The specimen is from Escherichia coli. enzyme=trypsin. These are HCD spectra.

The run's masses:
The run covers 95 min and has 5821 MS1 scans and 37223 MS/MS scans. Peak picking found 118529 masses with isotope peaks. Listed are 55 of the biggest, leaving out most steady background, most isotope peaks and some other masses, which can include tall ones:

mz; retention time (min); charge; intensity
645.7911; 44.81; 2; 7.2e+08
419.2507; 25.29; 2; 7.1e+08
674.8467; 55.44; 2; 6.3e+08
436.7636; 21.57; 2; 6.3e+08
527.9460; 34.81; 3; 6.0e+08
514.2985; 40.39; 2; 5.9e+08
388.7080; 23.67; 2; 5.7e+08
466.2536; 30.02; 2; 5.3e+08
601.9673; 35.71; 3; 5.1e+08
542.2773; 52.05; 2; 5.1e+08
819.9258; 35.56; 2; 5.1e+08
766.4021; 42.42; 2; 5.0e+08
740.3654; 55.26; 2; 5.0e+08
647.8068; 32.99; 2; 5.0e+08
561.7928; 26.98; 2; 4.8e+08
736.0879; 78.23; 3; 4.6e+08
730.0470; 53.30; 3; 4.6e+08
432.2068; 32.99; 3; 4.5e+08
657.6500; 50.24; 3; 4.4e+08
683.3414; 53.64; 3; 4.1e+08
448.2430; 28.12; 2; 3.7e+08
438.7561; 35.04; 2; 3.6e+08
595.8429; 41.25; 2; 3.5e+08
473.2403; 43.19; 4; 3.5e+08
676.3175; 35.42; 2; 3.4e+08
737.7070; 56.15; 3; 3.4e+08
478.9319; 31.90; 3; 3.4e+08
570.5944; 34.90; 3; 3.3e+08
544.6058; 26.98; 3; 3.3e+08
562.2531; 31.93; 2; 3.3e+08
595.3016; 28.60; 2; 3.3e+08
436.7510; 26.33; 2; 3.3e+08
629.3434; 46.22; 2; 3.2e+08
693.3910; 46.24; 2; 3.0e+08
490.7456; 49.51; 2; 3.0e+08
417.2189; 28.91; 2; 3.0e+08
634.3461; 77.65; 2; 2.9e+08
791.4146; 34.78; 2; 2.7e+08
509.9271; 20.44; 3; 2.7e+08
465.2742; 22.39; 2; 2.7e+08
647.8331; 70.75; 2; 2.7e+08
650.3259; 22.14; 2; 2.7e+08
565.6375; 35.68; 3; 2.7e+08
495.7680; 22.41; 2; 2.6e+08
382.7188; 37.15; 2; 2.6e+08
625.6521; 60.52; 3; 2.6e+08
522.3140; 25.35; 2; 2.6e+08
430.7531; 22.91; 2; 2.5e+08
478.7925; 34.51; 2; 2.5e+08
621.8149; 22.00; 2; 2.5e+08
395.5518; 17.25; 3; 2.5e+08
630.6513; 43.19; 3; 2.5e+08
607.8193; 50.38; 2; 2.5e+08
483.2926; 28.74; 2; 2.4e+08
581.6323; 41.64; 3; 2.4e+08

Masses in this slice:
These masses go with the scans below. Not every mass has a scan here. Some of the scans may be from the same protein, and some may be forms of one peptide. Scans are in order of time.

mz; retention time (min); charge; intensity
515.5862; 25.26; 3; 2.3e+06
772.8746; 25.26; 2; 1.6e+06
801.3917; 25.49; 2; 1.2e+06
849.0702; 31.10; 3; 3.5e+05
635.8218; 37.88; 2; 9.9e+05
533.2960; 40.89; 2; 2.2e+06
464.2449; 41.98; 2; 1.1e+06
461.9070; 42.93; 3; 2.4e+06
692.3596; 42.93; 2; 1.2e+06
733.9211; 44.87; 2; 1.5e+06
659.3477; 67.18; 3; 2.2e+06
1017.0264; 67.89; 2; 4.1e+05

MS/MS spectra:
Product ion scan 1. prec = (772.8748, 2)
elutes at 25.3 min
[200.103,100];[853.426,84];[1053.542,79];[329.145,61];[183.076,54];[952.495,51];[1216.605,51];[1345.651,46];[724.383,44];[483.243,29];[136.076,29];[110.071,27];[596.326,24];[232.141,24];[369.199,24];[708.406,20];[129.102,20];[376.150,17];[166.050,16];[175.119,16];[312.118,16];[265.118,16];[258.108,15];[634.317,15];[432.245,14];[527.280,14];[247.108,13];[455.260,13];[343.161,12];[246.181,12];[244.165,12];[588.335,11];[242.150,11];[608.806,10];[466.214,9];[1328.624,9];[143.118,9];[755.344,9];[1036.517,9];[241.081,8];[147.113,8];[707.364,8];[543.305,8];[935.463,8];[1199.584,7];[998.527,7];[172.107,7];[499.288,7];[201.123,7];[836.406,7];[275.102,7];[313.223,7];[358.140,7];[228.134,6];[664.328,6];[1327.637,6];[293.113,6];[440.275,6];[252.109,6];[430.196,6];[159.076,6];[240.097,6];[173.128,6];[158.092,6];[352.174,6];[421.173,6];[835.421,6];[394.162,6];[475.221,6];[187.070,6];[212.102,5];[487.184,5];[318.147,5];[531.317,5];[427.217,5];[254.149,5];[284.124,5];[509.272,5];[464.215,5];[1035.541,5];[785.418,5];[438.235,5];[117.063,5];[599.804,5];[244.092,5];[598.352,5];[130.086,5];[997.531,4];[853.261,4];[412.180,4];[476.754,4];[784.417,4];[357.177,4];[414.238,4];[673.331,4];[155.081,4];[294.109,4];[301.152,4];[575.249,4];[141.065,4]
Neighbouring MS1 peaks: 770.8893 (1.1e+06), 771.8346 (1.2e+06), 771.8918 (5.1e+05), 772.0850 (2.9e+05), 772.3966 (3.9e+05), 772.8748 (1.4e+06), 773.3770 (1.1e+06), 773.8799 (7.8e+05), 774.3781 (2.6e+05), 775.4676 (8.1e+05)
Peak assignments:
y1 +R: 175.119
y2 +G: 232.141
y3 +H: 369.199
y4 +N: 483.243
y5 +L: 596.326
y6 +Q: 724.383
y7 +E: 853.426
y7++: 427.217
y8 +V: 952.495
y8++: 476.754
y9 +T: 1053.542
y9++: 527.280
y10 +Y: 1216.605
y10++: 608.806
y11 +E: 1345.651
y11++: 673.331
b2 +AQ: 200.103
b3 +E: 329.145
y1-NH3: 158.092
y3-NH3: 352.174
y4-NH3: 466.214
y6-NH3: 707.364
y7-H2O: 835.421
y7-NH3: 836.406
y8-NH3: 935.463
y9-H2O: 1035.541
y9-NH3: 1036.517
y10-NH3: 1199.584
y10-H2O++: 599.804
y11-H2O: 1327.637
y11-NH3: 1328.624
y11-H2O++: 664.328
b2-NH3: 183.076
b3-NH3: 312.118
b5-H2O: 575.249
a2: 172.107
a3: 301.152
internal-TV-CO: 173.128
internal-TV: 201.123
internal-LN: 228.134
internal-QE-H2O: 240.097
internal-QL: 242.150
internal-YT-H2O: 247.108
internal-NH: 252.109
internal-QE: 258.108
internal-YT: 265.118
internal-EY-H2O: 275.102
internal-EY: 293.113
internal-VEQ: 357.177
internal-EYT-H2O: 376.150
internal-EYT: 394.162
internal-QEY: 421.173
immonium H: 110.071
immonium Y: 136.076
Best match: AQEYTVEQLNHGR
Confidence: 0.99
Could also be: none

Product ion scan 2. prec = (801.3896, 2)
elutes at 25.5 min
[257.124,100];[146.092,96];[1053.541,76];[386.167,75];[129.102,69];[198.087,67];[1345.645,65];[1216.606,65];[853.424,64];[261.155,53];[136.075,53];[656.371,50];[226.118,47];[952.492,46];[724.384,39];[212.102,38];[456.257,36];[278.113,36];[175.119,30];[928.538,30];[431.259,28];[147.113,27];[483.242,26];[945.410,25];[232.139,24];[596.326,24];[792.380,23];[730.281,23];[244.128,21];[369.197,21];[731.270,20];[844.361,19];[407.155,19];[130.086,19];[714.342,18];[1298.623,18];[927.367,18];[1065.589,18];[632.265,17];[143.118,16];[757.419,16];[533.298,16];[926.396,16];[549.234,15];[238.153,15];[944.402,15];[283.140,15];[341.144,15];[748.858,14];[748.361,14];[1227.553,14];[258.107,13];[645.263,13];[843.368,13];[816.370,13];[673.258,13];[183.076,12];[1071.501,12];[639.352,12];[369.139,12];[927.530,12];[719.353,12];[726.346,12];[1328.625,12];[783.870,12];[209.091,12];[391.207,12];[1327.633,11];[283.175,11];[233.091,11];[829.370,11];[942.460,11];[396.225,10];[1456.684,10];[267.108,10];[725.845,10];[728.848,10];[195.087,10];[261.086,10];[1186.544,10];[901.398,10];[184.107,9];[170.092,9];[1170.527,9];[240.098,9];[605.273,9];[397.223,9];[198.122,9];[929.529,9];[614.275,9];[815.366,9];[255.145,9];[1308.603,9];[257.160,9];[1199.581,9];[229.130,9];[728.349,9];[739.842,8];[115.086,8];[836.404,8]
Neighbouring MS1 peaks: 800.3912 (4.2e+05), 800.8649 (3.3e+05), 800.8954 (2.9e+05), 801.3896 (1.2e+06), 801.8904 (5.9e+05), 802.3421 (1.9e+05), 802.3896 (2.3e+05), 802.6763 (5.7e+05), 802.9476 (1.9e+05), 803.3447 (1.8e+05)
Against scan 1, the neutral mass is about 57.03 Da heavier. The peaks in common include that scan's y4, y5, y6, y7, y8, y9, y10 and y11. Shifted by that mass: that scan's b3 to 386.167.
Peak assignments:
y1 +R: 175.119
y2 +G: 232.139
y3 +H: 369.197
y4 +N: 483.242
y5 +L: 596.326
y6 +Q: 724.384
y7 +E: 853.424
y8 +V: 952.492
y9 +T: 1053.541
y10 +Y: 1216.606
y11 +E: 1345.645
b2 +[Carbamidomethyl]-AQ: 257.124
b3 +E: 386.167
b4 +Y: 549.234
y7-NH3: 836.404
y10-NH3: 1199.581
y11-H2O: 1327.633
y11-NH3: 1328.625
y12-NH3: 1456.684
y12-H2O++: 728.349
y12-NH3++: 728.848
b2-NH3: 240.098
b3-NH3: 369.139
b5-H2O: 632.265
a2: 229.130
precursor-H2O++: 792.380
immonium Y: 136.075
Best match: [Carbamidomethyl]-AQEYTVEQLNHGR
Confidence: 0.70
Could also be: none

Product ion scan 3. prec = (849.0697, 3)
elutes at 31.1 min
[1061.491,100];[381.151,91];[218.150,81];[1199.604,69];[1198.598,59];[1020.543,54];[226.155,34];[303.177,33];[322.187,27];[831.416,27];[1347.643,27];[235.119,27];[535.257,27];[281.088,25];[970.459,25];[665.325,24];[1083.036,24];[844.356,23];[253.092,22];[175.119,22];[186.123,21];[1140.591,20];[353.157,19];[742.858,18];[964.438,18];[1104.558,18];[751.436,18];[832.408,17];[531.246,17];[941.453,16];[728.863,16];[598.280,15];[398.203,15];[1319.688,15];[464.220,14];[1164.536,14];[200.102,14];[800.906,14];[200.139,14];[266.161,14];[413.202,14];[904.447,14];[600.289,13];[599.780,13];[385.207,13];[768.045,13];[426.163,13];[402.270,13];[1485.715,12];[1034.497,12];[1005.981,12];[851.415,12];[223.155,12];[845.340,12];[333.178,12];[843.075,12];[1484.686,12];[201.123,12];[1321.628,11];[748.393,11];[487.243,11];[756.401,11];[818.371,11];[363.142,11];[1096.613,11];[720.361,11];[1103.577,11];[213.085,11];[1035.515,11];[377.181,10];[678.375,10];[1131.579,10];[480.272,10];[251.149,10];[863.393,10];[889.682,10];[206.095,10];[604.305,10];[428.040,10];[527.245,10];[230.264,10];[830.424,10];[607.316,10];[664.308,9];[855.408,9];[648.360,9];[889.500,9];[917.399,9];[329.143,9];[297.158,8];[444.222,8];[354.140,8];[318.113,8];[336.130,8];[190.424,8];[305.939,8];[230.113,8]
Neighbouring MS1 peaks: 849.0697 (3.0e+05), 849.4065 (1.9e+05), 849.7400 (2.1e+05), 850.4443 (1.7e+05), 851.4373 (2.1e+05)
Peak assignments:
y2 +AK: 218.150
y3 +D: 333.178
y4 +M: 464.220
y5 +A: 535.257
y6 +E: 664.308
y8 +AQ: 863.393
y9 +T: 964.438
y10 +P: 1061.491
y10++: 531.246
y11++ +H: 599.780
y18++: 970.459
y19++ +K: 1034.497
y20++ +P: 1083.036
b3 +ADH[Carbamidomethyl]: 381.151
b7: 818.371
b10 +SLI: 1131.579
b12 +SE: 1347.643
b13 +H: 1484.686
b13++: 742.858
b17++: 941.453
b18++ +E: 1005.981
b21++ +AMD: 1164.536
y2-H2O: 200.139
y2-NH3: 201.123
y16-H2O++: 855.408
b3-H2O: 363.142
b12-H2O++: 665.325
a3: 353.157
a10: 1103.577
precursor-H2O+++: 843.075
internal-AMD: 318.113
internal-AQE: 329.143
internal-SEH-H2O: 336.130
internal-SEH: 354.140
internal-PTAQ: 398.203
internal-PDSL: 413.202
internal-PTAQE: 527.245
internal-PTAQEA: 598.280
Best match: ADH[Carbamidomethyl]PKPDSLISEHPTAQEAMDAK
Confidence: 0.40
Could also be: [Carbamidomethyl]-ADHPKPDSLISEHPTAQEAMDAK (0.25); AD[Carbamidomethyl]HPKPDSLISEHPTAQEAMDAK (0.05)
The doubt is over which residue is modified.

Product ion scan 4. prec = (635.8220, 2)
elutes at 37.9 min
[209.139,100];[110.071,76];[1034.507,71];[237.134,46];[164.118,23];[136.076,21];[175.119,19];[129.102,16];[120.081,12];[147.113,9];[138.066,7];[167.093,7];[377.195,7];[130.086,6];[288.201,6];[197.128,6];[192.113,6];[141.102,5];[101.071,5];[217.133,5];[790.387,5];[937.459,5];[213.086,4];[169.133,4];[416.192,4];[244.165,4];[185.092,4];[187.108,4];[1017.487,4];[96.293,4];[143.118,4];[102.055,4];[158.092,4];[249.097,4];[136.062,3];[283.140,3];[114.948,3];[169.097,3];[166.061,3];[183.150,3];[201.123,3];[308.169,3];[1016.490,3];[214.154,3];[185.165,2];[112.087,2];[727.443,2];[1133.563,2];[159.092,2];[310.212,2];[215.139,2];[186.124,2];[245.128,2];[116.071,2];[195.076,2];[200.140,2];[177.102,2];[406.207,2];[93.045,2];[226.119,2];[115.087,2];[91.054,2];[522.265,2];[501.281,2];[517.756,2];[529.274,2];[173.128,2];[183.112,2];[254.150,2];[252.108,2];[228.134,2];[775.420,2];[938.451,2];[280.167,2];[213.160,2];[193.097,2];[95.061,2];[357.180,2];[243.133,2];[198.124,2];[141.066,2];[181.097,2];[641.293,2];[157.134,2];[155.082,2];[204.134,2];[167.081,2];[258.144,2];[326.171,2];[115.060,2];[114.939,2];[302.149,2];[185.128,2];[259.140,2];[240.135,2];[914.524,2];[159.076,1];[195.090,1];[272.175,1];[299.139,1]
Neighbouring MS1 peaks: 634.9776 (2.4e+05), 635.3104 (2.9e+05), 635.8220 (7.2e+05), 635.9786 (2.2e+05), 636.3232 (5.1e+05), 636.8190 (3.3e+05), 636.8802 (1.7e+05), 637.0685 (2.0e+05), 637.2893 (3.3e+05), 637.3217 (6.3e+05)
Peak assignments:
y1 +R: 175.119
y3 +AM: 377.195
y7: 790.387
y8 +F: 937.459
y9 +P: 1034.507
y9++: 517.756
b2 +HV: 237.134
y1-NH3: 158.092
y9-H2O: 1016.490
y9-NH3: 1017.487
a2: 209.139
internal-VP-CO: 169.133
internal-VP: 197.128
internal-NI-CO: 200.140
internal-IE-CO: 215.139
internal-PF-CO: 217.133
internal-NI: 228.134
internal-IE: 243.133
internal-PF: 245.128
internal-PFG: 302.149
internal-PFGN: 416.192
internal-PFGNI: 529.274
immonium E: 102.055
immonium H: 110.071
immonium R-NH3: 112.087
immonium F: 120.081
Best match: HVPFGNIEAMR
Confidence: 0.99
Could also be: none

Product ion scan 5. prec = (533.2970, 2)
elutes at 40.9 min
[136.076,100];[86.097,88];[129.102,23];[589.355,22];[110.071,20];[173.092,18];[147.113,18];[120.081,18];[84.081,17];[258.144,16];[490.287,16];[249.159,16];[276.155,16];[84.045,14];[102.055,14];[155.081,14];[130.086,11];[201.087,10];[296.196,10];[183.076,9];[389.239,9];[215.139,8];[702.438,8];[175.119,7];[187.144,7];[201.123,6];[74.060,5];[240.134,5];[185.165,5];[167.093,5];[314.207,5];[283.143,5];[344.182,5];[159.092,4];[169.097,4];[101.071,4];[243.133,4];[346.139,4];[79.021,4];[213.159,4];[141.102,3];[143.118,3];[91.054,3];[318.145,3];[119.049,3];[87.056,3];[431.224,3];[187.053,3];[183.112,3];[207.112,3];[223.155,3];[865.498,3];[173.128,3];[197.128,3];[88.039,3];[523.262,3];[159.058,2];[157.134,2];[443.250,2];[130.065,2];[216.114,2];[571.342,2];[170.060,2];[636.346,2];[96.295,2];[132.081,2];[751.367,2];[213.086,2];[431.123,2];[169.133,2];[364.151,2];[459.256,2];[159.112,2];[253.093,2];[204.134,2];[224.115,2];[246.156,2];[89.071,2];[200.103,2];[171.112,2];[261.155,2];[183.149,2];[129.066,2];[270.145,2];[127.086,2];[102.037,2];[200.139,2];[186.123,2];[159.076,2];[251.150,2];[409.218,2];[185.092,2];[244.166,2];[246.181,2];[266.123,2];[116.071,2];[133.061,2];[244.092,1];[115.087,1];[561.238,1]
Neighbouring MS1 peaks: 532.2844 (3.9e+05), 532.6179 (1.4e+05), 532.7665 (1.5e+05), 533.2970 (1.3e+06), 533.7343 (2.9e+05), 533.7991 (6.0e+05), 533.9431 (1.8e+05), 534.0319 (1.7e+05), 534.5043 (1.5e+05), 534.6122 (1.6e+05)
Peak assignments:
y1 +K: 147.113
y2 +E: 276.155
y3 +I: 389.239
y4 +T: 490.287
y5 +V: 589.355
y6 +I: 702.438
y7 +Y: 865.498
b2 +EA: 201.087
b3 +Y: 364.151
y1-H2O: 129.102
y1-NH3: 130.086
y2-H2O: 258.144
y5-H2O: 571.342
b2-H2O: 183.076
b3-H2O: 346.139
a1: 102.055
a2: 173.092
internal-VT-CO: 173.128
internal-VT-H2O: 183.112
internal-IV-CO: 185.165
internal-TI-CO: 187.144
internal-TI-H2O: 197.128
internal-VT: 201.123
internal-IV: 213.159
internal-TI: 215.139
internal-IE: 243.133
internal-IVT-H2O: 296.196
internal-IVT: 314.207
internal-TIE: 344.182
internal-VTIE: 443.250
immonium T: 74.060
immonium E-H2O: 84.045
immonium K-NH3: 84.081
immonium L/I: 86.097
immonium Y: 136.076
Best match: EAYIVTIEK
Confidence: 0.99
Could also be: none

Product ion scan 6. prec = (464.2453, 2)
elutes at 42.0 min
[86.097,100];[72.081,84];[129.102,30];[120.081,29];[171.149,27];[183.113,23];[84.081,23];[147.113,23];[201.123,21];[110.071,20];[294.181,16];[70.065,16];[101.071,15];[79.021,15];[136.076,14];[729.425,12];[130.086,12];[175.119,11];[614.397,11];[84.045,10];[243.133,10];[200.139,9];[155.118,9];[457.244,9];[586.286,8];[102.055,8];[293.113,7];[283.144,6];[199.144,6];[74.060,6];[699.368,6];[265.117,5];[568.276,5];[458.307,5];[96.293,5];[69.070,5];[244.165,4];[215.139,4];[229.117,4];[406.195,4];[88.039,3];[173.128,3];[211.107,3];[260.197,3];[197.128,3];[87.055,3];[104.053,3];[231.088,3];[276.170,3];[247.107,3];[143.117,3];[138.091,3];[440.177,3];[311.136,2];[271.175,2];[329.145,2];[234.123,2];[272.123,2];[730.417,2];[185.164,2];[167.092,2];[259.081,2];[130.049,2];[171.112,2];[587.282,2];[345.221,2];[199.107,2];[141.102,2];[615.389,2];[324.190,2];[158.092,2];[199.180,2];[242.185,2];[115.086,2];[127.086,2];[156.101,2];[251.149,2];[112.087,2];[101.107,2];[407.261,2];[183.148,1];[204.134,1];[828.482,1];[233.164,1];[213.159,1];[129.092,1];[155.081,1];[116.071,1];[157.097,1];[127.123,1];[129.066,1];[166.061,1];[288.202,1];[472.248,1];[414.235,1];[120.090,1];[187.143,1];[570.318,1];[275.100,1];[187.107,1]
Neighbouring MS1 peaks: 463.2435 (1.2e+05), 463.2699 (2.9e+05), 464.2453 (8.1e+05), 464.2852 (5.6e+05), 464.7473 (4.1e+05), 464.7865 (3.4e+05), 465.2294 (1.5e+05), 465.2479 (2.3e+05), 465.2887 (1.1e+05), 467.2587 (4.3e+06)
Peak assignments:
y1 +K: 147.113
y2 +F: 294.181
y3 +Y: 457.244
y4 +E: 586.286
y5 +I: 699.368
b2 +EV: 229.117
y1-H2O: 129.102
y1-NH3: 130.086
y2-H2O: 276.170
y4-H2O: 568.276
b2-H2O: 211.107
b3-H2O: 324.190
a1: 102.055
a2: 201.123
internal-VI-CO: 185.164
internal-VI: 213.159
internal-IE-CO: 215.139
internal-IE: 243.133
internal-EY-CO: 265.117
internal-EY-H2O: 275.100
internal-YF-CO: 283.144
internal-EY: 293.113
internal-YF: 311.136
internal-IEY: 406.195
immonium V: 72.081
immonium E-H2O: 84.045
immonium K-NH3: 84.081
immonium L/I: 86.097
immonium K: 101.107
immonium F: 120.081
immonium Y: 136.076
Best match: EVIEYFK
Confidence: 0.99
Could also be: none

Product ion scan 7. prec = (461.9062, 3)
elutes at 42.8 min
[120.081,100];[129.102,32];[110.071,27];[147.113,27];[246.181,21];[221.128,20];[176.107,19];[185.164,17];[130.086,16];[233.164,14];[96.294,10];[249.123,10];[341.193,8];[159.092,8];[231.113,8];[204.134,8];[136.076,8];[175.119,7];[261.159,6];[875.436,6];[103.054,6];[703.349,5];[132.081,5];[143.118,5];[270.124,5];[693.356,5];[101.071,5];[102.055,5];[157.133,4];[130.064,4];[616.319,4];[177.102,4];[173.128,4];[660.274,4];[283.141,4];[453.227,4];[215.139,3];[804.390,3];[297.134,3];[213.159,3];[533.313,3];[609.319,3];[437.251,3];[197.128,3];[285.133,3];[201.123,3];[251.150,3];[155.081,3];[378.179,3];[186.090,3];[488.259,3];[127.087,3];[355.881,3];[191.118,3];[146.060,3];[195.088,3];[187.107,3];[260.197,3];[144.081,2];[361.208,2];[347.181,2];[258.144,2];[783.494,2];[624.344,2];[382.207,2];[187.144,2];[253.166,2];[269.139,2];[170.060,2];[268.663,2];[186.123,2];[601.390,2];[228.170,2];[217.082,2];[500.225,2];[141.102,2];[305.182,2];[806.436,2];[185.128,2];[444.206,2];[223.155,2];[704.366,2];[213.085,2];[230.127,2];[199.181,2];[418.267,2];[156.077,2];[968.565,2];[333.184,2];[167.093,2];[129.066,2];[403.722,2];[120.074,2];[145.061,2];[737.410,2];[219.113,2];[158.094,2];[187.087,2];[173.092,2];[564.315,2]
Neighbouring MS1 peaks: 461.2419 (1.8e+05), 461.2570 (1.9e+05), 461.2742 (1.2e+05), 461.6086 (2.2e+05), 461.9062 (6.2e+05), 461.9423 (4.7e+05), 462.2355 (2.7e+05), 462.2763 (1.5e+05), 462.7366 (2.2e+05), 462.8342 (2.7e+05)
Peak assignments:
y1 +K: 147.113
y2 +G: 204.134
y3 +H: 341.193
y4 +F: 488.259
y6 +GA: 616.319
y7 +S: 703.349
y9 +AT: 875.436
b2 +FT: 249.123
y1-H2O: 129.102
y1-NH3: 130.086
y2-H2O: 186.123
y2-NH3: 187.107
b2-H2O: 231.113
b3-H2O: 378.179
a2: 221.128
internal-GA-CO: 101.071
internal-GA: 129.066
internal-SG: 145.061
internal-AT-H2O: 155.081
internal-IA-CO: 157.133
internal-HG-CO: 167.093
internal-AT: 173.092
internal-IA: 185.128
internal-AF-CO: 191.118
internal-HG: 195.088
internal-AF: 219.113
internal-FI-CO: 233.164
internal-FI: 261.159
internal-FH: 285.133
immonium H: 110.071
immonium F: 120.081
Best match: FTFIATSGAFHGK
Confidence: 0.99
Could also be: none

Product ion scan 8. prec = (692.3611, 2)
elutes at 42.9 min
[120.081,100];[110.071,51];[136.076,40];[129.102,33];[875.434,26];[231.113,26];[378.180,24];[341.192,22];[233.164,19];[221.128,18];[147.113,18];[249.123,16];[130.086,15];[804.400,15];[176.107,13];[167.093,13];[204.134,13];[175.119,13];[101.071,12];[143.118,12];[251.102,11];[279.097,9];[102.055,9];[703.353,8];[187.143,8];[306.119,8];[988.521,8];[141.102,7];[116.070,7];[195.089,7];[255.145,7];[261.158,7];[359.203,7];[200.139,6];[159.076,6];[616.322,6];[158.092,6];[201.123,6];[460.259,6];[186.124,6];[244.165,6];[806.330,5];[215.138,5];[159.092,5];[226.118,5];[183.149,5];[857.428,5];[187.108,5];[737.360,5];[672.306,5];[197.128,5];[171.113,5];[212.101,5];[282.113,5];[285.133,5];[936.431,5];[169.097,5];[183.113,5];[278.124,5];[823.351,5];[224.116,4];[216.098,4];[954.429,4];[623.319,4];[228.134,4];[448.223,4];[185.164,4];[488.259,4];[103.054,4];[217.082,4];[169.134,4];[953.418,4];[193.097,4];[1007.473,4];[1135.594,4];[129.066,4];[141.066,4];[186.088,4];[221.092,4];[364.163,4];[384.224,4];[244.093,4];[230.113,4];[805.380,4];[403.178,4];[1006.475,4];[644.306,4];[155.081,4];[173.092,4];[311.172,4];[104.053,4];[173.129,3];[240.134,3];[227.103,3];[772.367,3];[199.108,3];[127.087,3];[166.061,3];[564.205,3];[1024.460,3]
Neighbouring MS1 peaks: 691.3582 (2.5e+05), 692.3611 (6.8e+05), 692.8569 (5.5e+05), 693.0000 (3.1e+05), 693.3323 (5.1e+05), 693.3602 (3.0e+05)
The same neutral mass as scan 7, at another charge and at about the same time. Recurring here: that scan's b2, y1, y2, y3, y4, y6, y7 and y9.
Peak assignments:
y1 +K: 147.113
y2 +G: 204.134
y3 +H: 341.192
y4 +F: 488.259
y6 +GA: 616.322
y7 +S: 703.353
y8 +T: 804.400
y9 +A: 875.434
y10 +I: 988.521
y11 +F: 1135.594
b2 +FT: 249.123
y1-H2O: 129.102
y1-NH3: 130.086
y2-H2O: 186.124
y2-NH3: 187.108
y9-H2O: 857.428
b2-H2O: 231.113
b3-H2O: 378.180
a2: 221.128
internal-GA-CO: 101.071
internal-GA: 129.066
internal-AT-H2O: 155.081
internal-HG-CO: 167.093
internal-AT: 173.092
internal-HG: 195.089
internal-SGA: 216.098
internal-FI-CO: 233.164
internal-FI: 261.158
internal-FH: 285.133
immonium H: 110.071
immonium F: 120.081
Best match: FTFIATSGAFHGK
Confidence: 0.90
Could also be: none

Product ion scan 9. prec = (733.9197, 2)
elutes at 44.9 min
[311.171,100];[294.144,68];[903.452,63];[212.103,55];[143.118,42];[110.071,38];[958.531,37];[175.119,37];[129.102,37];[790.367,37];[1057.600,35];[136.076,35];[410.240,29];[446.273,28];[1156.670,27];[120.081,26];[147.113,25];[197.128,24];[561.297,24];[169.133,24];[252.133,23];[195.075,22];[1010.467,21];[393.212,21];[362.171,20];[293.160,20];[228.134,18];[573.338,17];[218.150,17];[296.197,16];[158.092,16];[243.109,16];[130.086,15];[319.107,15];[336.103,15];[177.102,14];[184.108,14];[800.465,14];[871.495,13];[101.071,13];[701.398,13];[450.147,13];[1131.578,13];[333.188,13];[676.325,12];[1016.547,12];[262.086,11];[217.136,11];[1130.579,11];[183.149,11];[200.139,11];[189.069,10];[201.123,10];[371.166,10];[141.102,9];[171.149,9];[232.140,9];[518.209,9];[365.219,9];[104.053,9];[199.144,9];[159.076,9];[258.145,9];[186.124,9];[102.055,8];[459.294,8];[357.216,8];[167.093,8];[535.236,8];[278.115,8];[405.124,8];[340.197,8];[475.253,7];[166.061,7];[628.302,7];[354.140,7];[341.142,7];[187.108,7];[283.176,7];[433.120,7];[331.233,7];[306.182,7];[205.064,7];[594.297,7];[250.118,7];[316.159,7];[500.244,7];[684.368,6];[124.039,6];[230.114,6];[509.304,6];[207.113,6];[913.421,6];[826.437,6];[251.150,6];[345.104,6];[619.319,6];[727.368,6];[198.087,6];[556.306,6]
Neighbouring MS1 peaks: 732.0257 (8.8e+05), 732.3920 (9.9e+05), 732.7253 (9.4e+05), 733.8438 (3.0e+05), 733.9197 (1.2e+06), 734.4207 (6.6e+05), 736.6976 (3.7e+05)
Peak assignments:
y1 +K: 147.113
y2 +A: 218.150
y3 +L: 331.233
y4 +Q: 459.294
y5 +N: 573.338
y6 +Q: 701.398
y7 +V: 800.465
y8 +A: 871.495
y9 +S: 958.531
y10 +V: 1057.600
y11 +V: 1156.670
b2 +NP: 212.103
b3 +V: 311.171
b4 +V: 410.240
b5 +V: 509.304
y1-H2O: 129.102
y1-NH3: 130.086
y2-H2O: 200.139
y2-NH3: 201.123
y5-NH3: 556.306
y6-NH3: 684.368
b2-NH3: 195.075
b3-H2O: 293.160
b3-NH3: 294.144
b4-NH3: 393.212
a2: 184.108
a3: 283.176
internal-VSA: 258.145
internal-PVV: 296.197
internal-VVSA: 357.216
internal-QNQ: 371.166
immonium Q: 101.071
Best match: NPVVVSAVQNQLAK
Confidence: 0.99
Could also be: none
Likely co-fragmented peptide: MGM[Oxidation]NIINDDITGR (2+, m/z 733.34): y1 175.119, b2 189.069, y2 232.140, y3 333.188, b3 336.103, y4 446.273, b4 450.147, y5 561.297, y6 676.325, y7 790.367, y8 903.452, y10 1130.579

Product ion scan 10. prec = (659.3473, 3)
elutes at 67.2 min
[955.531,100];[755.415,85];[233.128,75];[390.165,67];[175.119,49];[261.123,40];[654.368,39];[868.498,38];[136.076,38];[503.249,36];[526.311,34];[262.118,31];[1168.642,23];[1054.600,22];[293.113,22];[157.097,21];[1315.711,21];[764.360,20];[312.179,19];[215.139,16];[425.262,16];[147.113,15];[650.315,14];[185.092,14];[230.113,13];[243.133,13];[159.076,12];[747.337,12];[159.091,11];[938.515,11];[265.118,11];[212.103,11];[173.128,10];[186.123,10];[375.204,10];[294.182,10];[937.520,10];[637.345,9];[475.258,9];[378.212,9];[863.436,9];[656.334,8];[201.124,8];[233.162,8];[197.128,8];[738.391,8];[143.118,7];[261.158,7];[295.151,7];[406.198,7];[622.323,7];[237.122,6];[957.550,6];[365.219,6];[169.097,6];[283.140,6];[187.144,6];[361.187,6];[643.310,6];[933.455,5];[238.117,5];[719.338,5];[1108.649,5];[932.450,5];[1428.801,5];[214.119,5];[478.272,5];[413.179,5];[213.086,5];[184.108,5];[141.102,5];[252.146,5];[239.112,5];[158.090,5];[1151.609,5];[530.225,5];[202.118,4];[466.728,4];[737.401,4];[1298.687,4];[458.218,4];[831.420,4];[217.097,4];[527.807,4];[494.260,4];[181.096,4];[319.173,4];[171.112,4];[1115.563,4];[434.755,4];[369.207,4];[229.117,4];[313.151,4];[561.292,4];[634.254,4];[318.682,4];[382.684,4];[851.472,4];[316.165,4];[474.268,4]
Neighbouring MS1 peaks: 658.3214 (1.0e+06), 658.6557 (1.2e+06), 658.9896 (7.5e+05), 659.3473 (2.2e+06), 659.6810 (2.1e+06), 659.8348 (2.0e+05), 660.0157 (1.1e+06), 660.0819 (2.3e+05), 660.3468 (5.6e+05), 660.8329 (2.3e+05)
Peak assignments:
y1 +R: 175.119
y2 +H: 312.179
y3 +L: 425.262
y4 +T: 526.311
y5 +Q: 654.368
y6 +T: 755.415
y6++: 378.212
y7 +L: 868.498
y7++: 434.755
y8 +S: 955.531
y8++: 478.272
y9 +V: 1054.600
y9++: 527.807
y10 +N: 1168.642
y11 +F: 1315.711
y12 +I: 1428.801
b2 +GT: 159.076
y1-NH3: 158.090
y2-NH3: 295.151
y5-NH3: 637.345
y5-H2O++: 318.682
y5-NH3++: 319.173
y6-H2O: 737.401
y6-NH3: 738.391
y6-H2O++: 369.207
y7-NH3: 851.472
y8-H2O: 937.520
y8-NH3: 938.515
y10-NH3: 1151.609
y11-NH3: 1298.687
b3-H2O: 238.117
b5-H2O: 530.225
b6-H2O: 643.310
internal-SL-CO: 173.128
internal-NV-CO: 186.123
internal-LT-CO: 187.144
internal-LT-H2O: 197.128
internal-SL: 201.124
internal-TQ-CO: 202.118
internal-TQ-H2O: 212.103
internal-NV: 214.119
internal-LT: 215.139
internal-TQ: 230.113
internal-PY-CO: 233.128
internal-EI: 243.133
internal-PY: 261.123
internal-IF: 261.158
internal-FN: 262.118
internal-YE-CO: 265.118
internal-YE: 293.113
internal-FNV: 361.187
internal-IFN: 375.204
internal-PYE: 390.165
internal-YEI: 406.198
internal-IFNV: 474.268
internal-PYEI: 503.249
internal-PYEIF: 650.315
internal-PYEIFN: 764.360
immonium Y: 136.076
Best match: GTPYEIFNVSLTQTLHR
Confidence: 0.99
Could also be: none

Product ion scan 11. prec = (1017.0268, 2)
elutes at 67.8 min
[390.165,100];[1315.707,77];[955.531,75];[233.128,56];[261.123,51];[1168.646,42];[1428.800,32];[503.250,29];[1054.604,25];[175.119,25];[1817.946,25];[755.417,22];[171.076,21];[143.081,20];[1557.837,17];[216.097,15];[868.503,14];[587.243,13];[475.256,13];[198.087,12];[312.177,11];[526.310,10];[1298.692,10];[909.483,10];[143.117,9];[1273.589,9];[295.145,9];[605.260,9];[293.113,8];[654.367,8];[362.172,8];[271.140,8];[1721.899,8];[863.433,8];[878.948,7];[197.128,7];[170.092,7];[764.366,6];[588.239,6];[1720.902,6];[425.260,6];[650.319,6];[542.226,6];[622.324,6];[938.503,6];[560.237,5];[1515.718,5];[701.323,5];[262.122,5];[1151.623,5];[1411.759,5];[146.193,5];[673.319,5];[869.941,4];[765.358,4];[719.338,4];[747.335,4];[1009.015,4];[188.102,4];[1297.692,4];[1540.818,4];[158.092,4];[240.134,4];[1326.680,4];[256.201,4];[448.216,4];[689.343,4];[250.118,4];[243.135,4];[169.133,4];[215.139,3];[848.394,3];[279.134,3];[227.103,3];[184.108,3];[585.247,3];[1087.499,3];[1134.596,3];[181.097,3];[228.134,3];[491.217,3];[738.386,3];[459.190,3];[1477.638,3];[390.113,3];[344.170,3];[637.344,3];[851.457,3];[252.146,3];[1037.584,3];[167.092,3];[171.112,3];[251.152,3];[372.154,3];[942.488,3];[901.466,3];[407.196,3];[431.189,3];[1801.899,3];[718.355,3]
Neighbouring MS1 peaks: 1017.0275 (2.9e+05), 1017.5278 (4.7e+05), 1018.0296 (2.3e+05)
Peak assignments:
y1 +R: 175.119
y2 +H: 312.177
y3 +L: 425.260
y4 +T: 526.310
y5 +Q: 654.367
y6 +T: 755.417
y7 +L: 868.503
y8 +S: 955.531
y9 +V: 1054.604
y10 +N: 1168.646
y11 +F: 1315.707
y12 +I: 1428.800
y13 +E: 1557.837
y14 +Y: 1720.902
y15 +P: 1817.946
y15++: 909.483
b2 +[Carbamidomethyl]-GT: 216.097
b5 +PYE: 605.260
b15: 1721.899
y1-NH3: 158.092
y5-NH3: 637.344
y6-NH3: 738.386
y8-NH3: 938.503
y9-NH3: 1037.584
y10-NH3: 1151.623
y11-H2O: 1297.692
y11-NH3: 1298.692
y12-NH3: 1411.759
y13-NH3: 1540.818
b2-H2O: 198.087
b3-H2O: 295.145
b5-H2O: 587.243
a2: 188.102
internal-LT-H2O: 197.128
internal-LT: 215.139
internal-PY-CO: 233.128
internal-EI: 243.135
internal-LH: 251.152
internal-PY: 261.123
internal-YE: 293.113
internal-TPY: 362.172
internal-PYE-H2O: 372.154
internal-PYE: 390.165
internal-FNVS: 448.216
internal-TPYE: 491.217
internal-PYEI: 503.250
internal-PYEIF: 650.319
internal-PYEIFN: 764.366
Best match: [Carbamidomethyl]-GTPYEIFNVSLTQTLHR
Confidence: 0.40
Could also be: none

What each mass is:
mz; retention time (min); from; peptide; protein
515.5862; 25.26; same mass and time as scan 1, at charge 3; AQEYTVEQLNHGR; secF
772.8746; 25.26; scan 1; AQEYTVEQLNHGR; secF
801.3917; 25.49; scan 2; [Carbamidomethyl]-AQEYTVEQLNHGR (uncertain); secF, if the peptide is right
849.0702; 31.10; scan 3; ADH[Carbamidomethyl]PKPDSLISEHPTAQEAMDAK (only a guess); yaiA, if the peptide is right
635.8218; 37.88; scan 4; HVPFGNIEAMR; patA
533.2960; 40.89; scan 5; EAYIVTIEK; yaiA
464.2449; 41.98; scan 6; EVIEYFK; patA
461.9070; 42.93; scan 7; FTFIATSGAFHGK; patA
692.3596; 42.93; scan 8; FTFIATSGAFHGK; patA
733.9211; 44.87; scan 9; NPVVVSAVQNQLAK; patA
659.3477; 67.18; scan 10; GTPYEIFNVSLTQTLHR; secF
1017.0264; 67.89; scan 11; [Carbamidomethyl]-GTPYEIFNVSLTQTLHR (only a guess); secF, if the peptide is right

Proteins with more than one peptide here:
- Scans 1 and 10: 2 peptides of Protein translocase subunit SecF (secF, P0AG95). These scans cover residues 2-14 and 231-247 of its 323 residues. Scans 2 and 11 may belong here too.
- Scans 4, 6, 7, 8 and 9: 4 peptides of Putrescine aminotransferase (patA, Q8XAN1). These scans cover residues 37-43, 100-113, 171-183 and 209-219 of its 459 residues.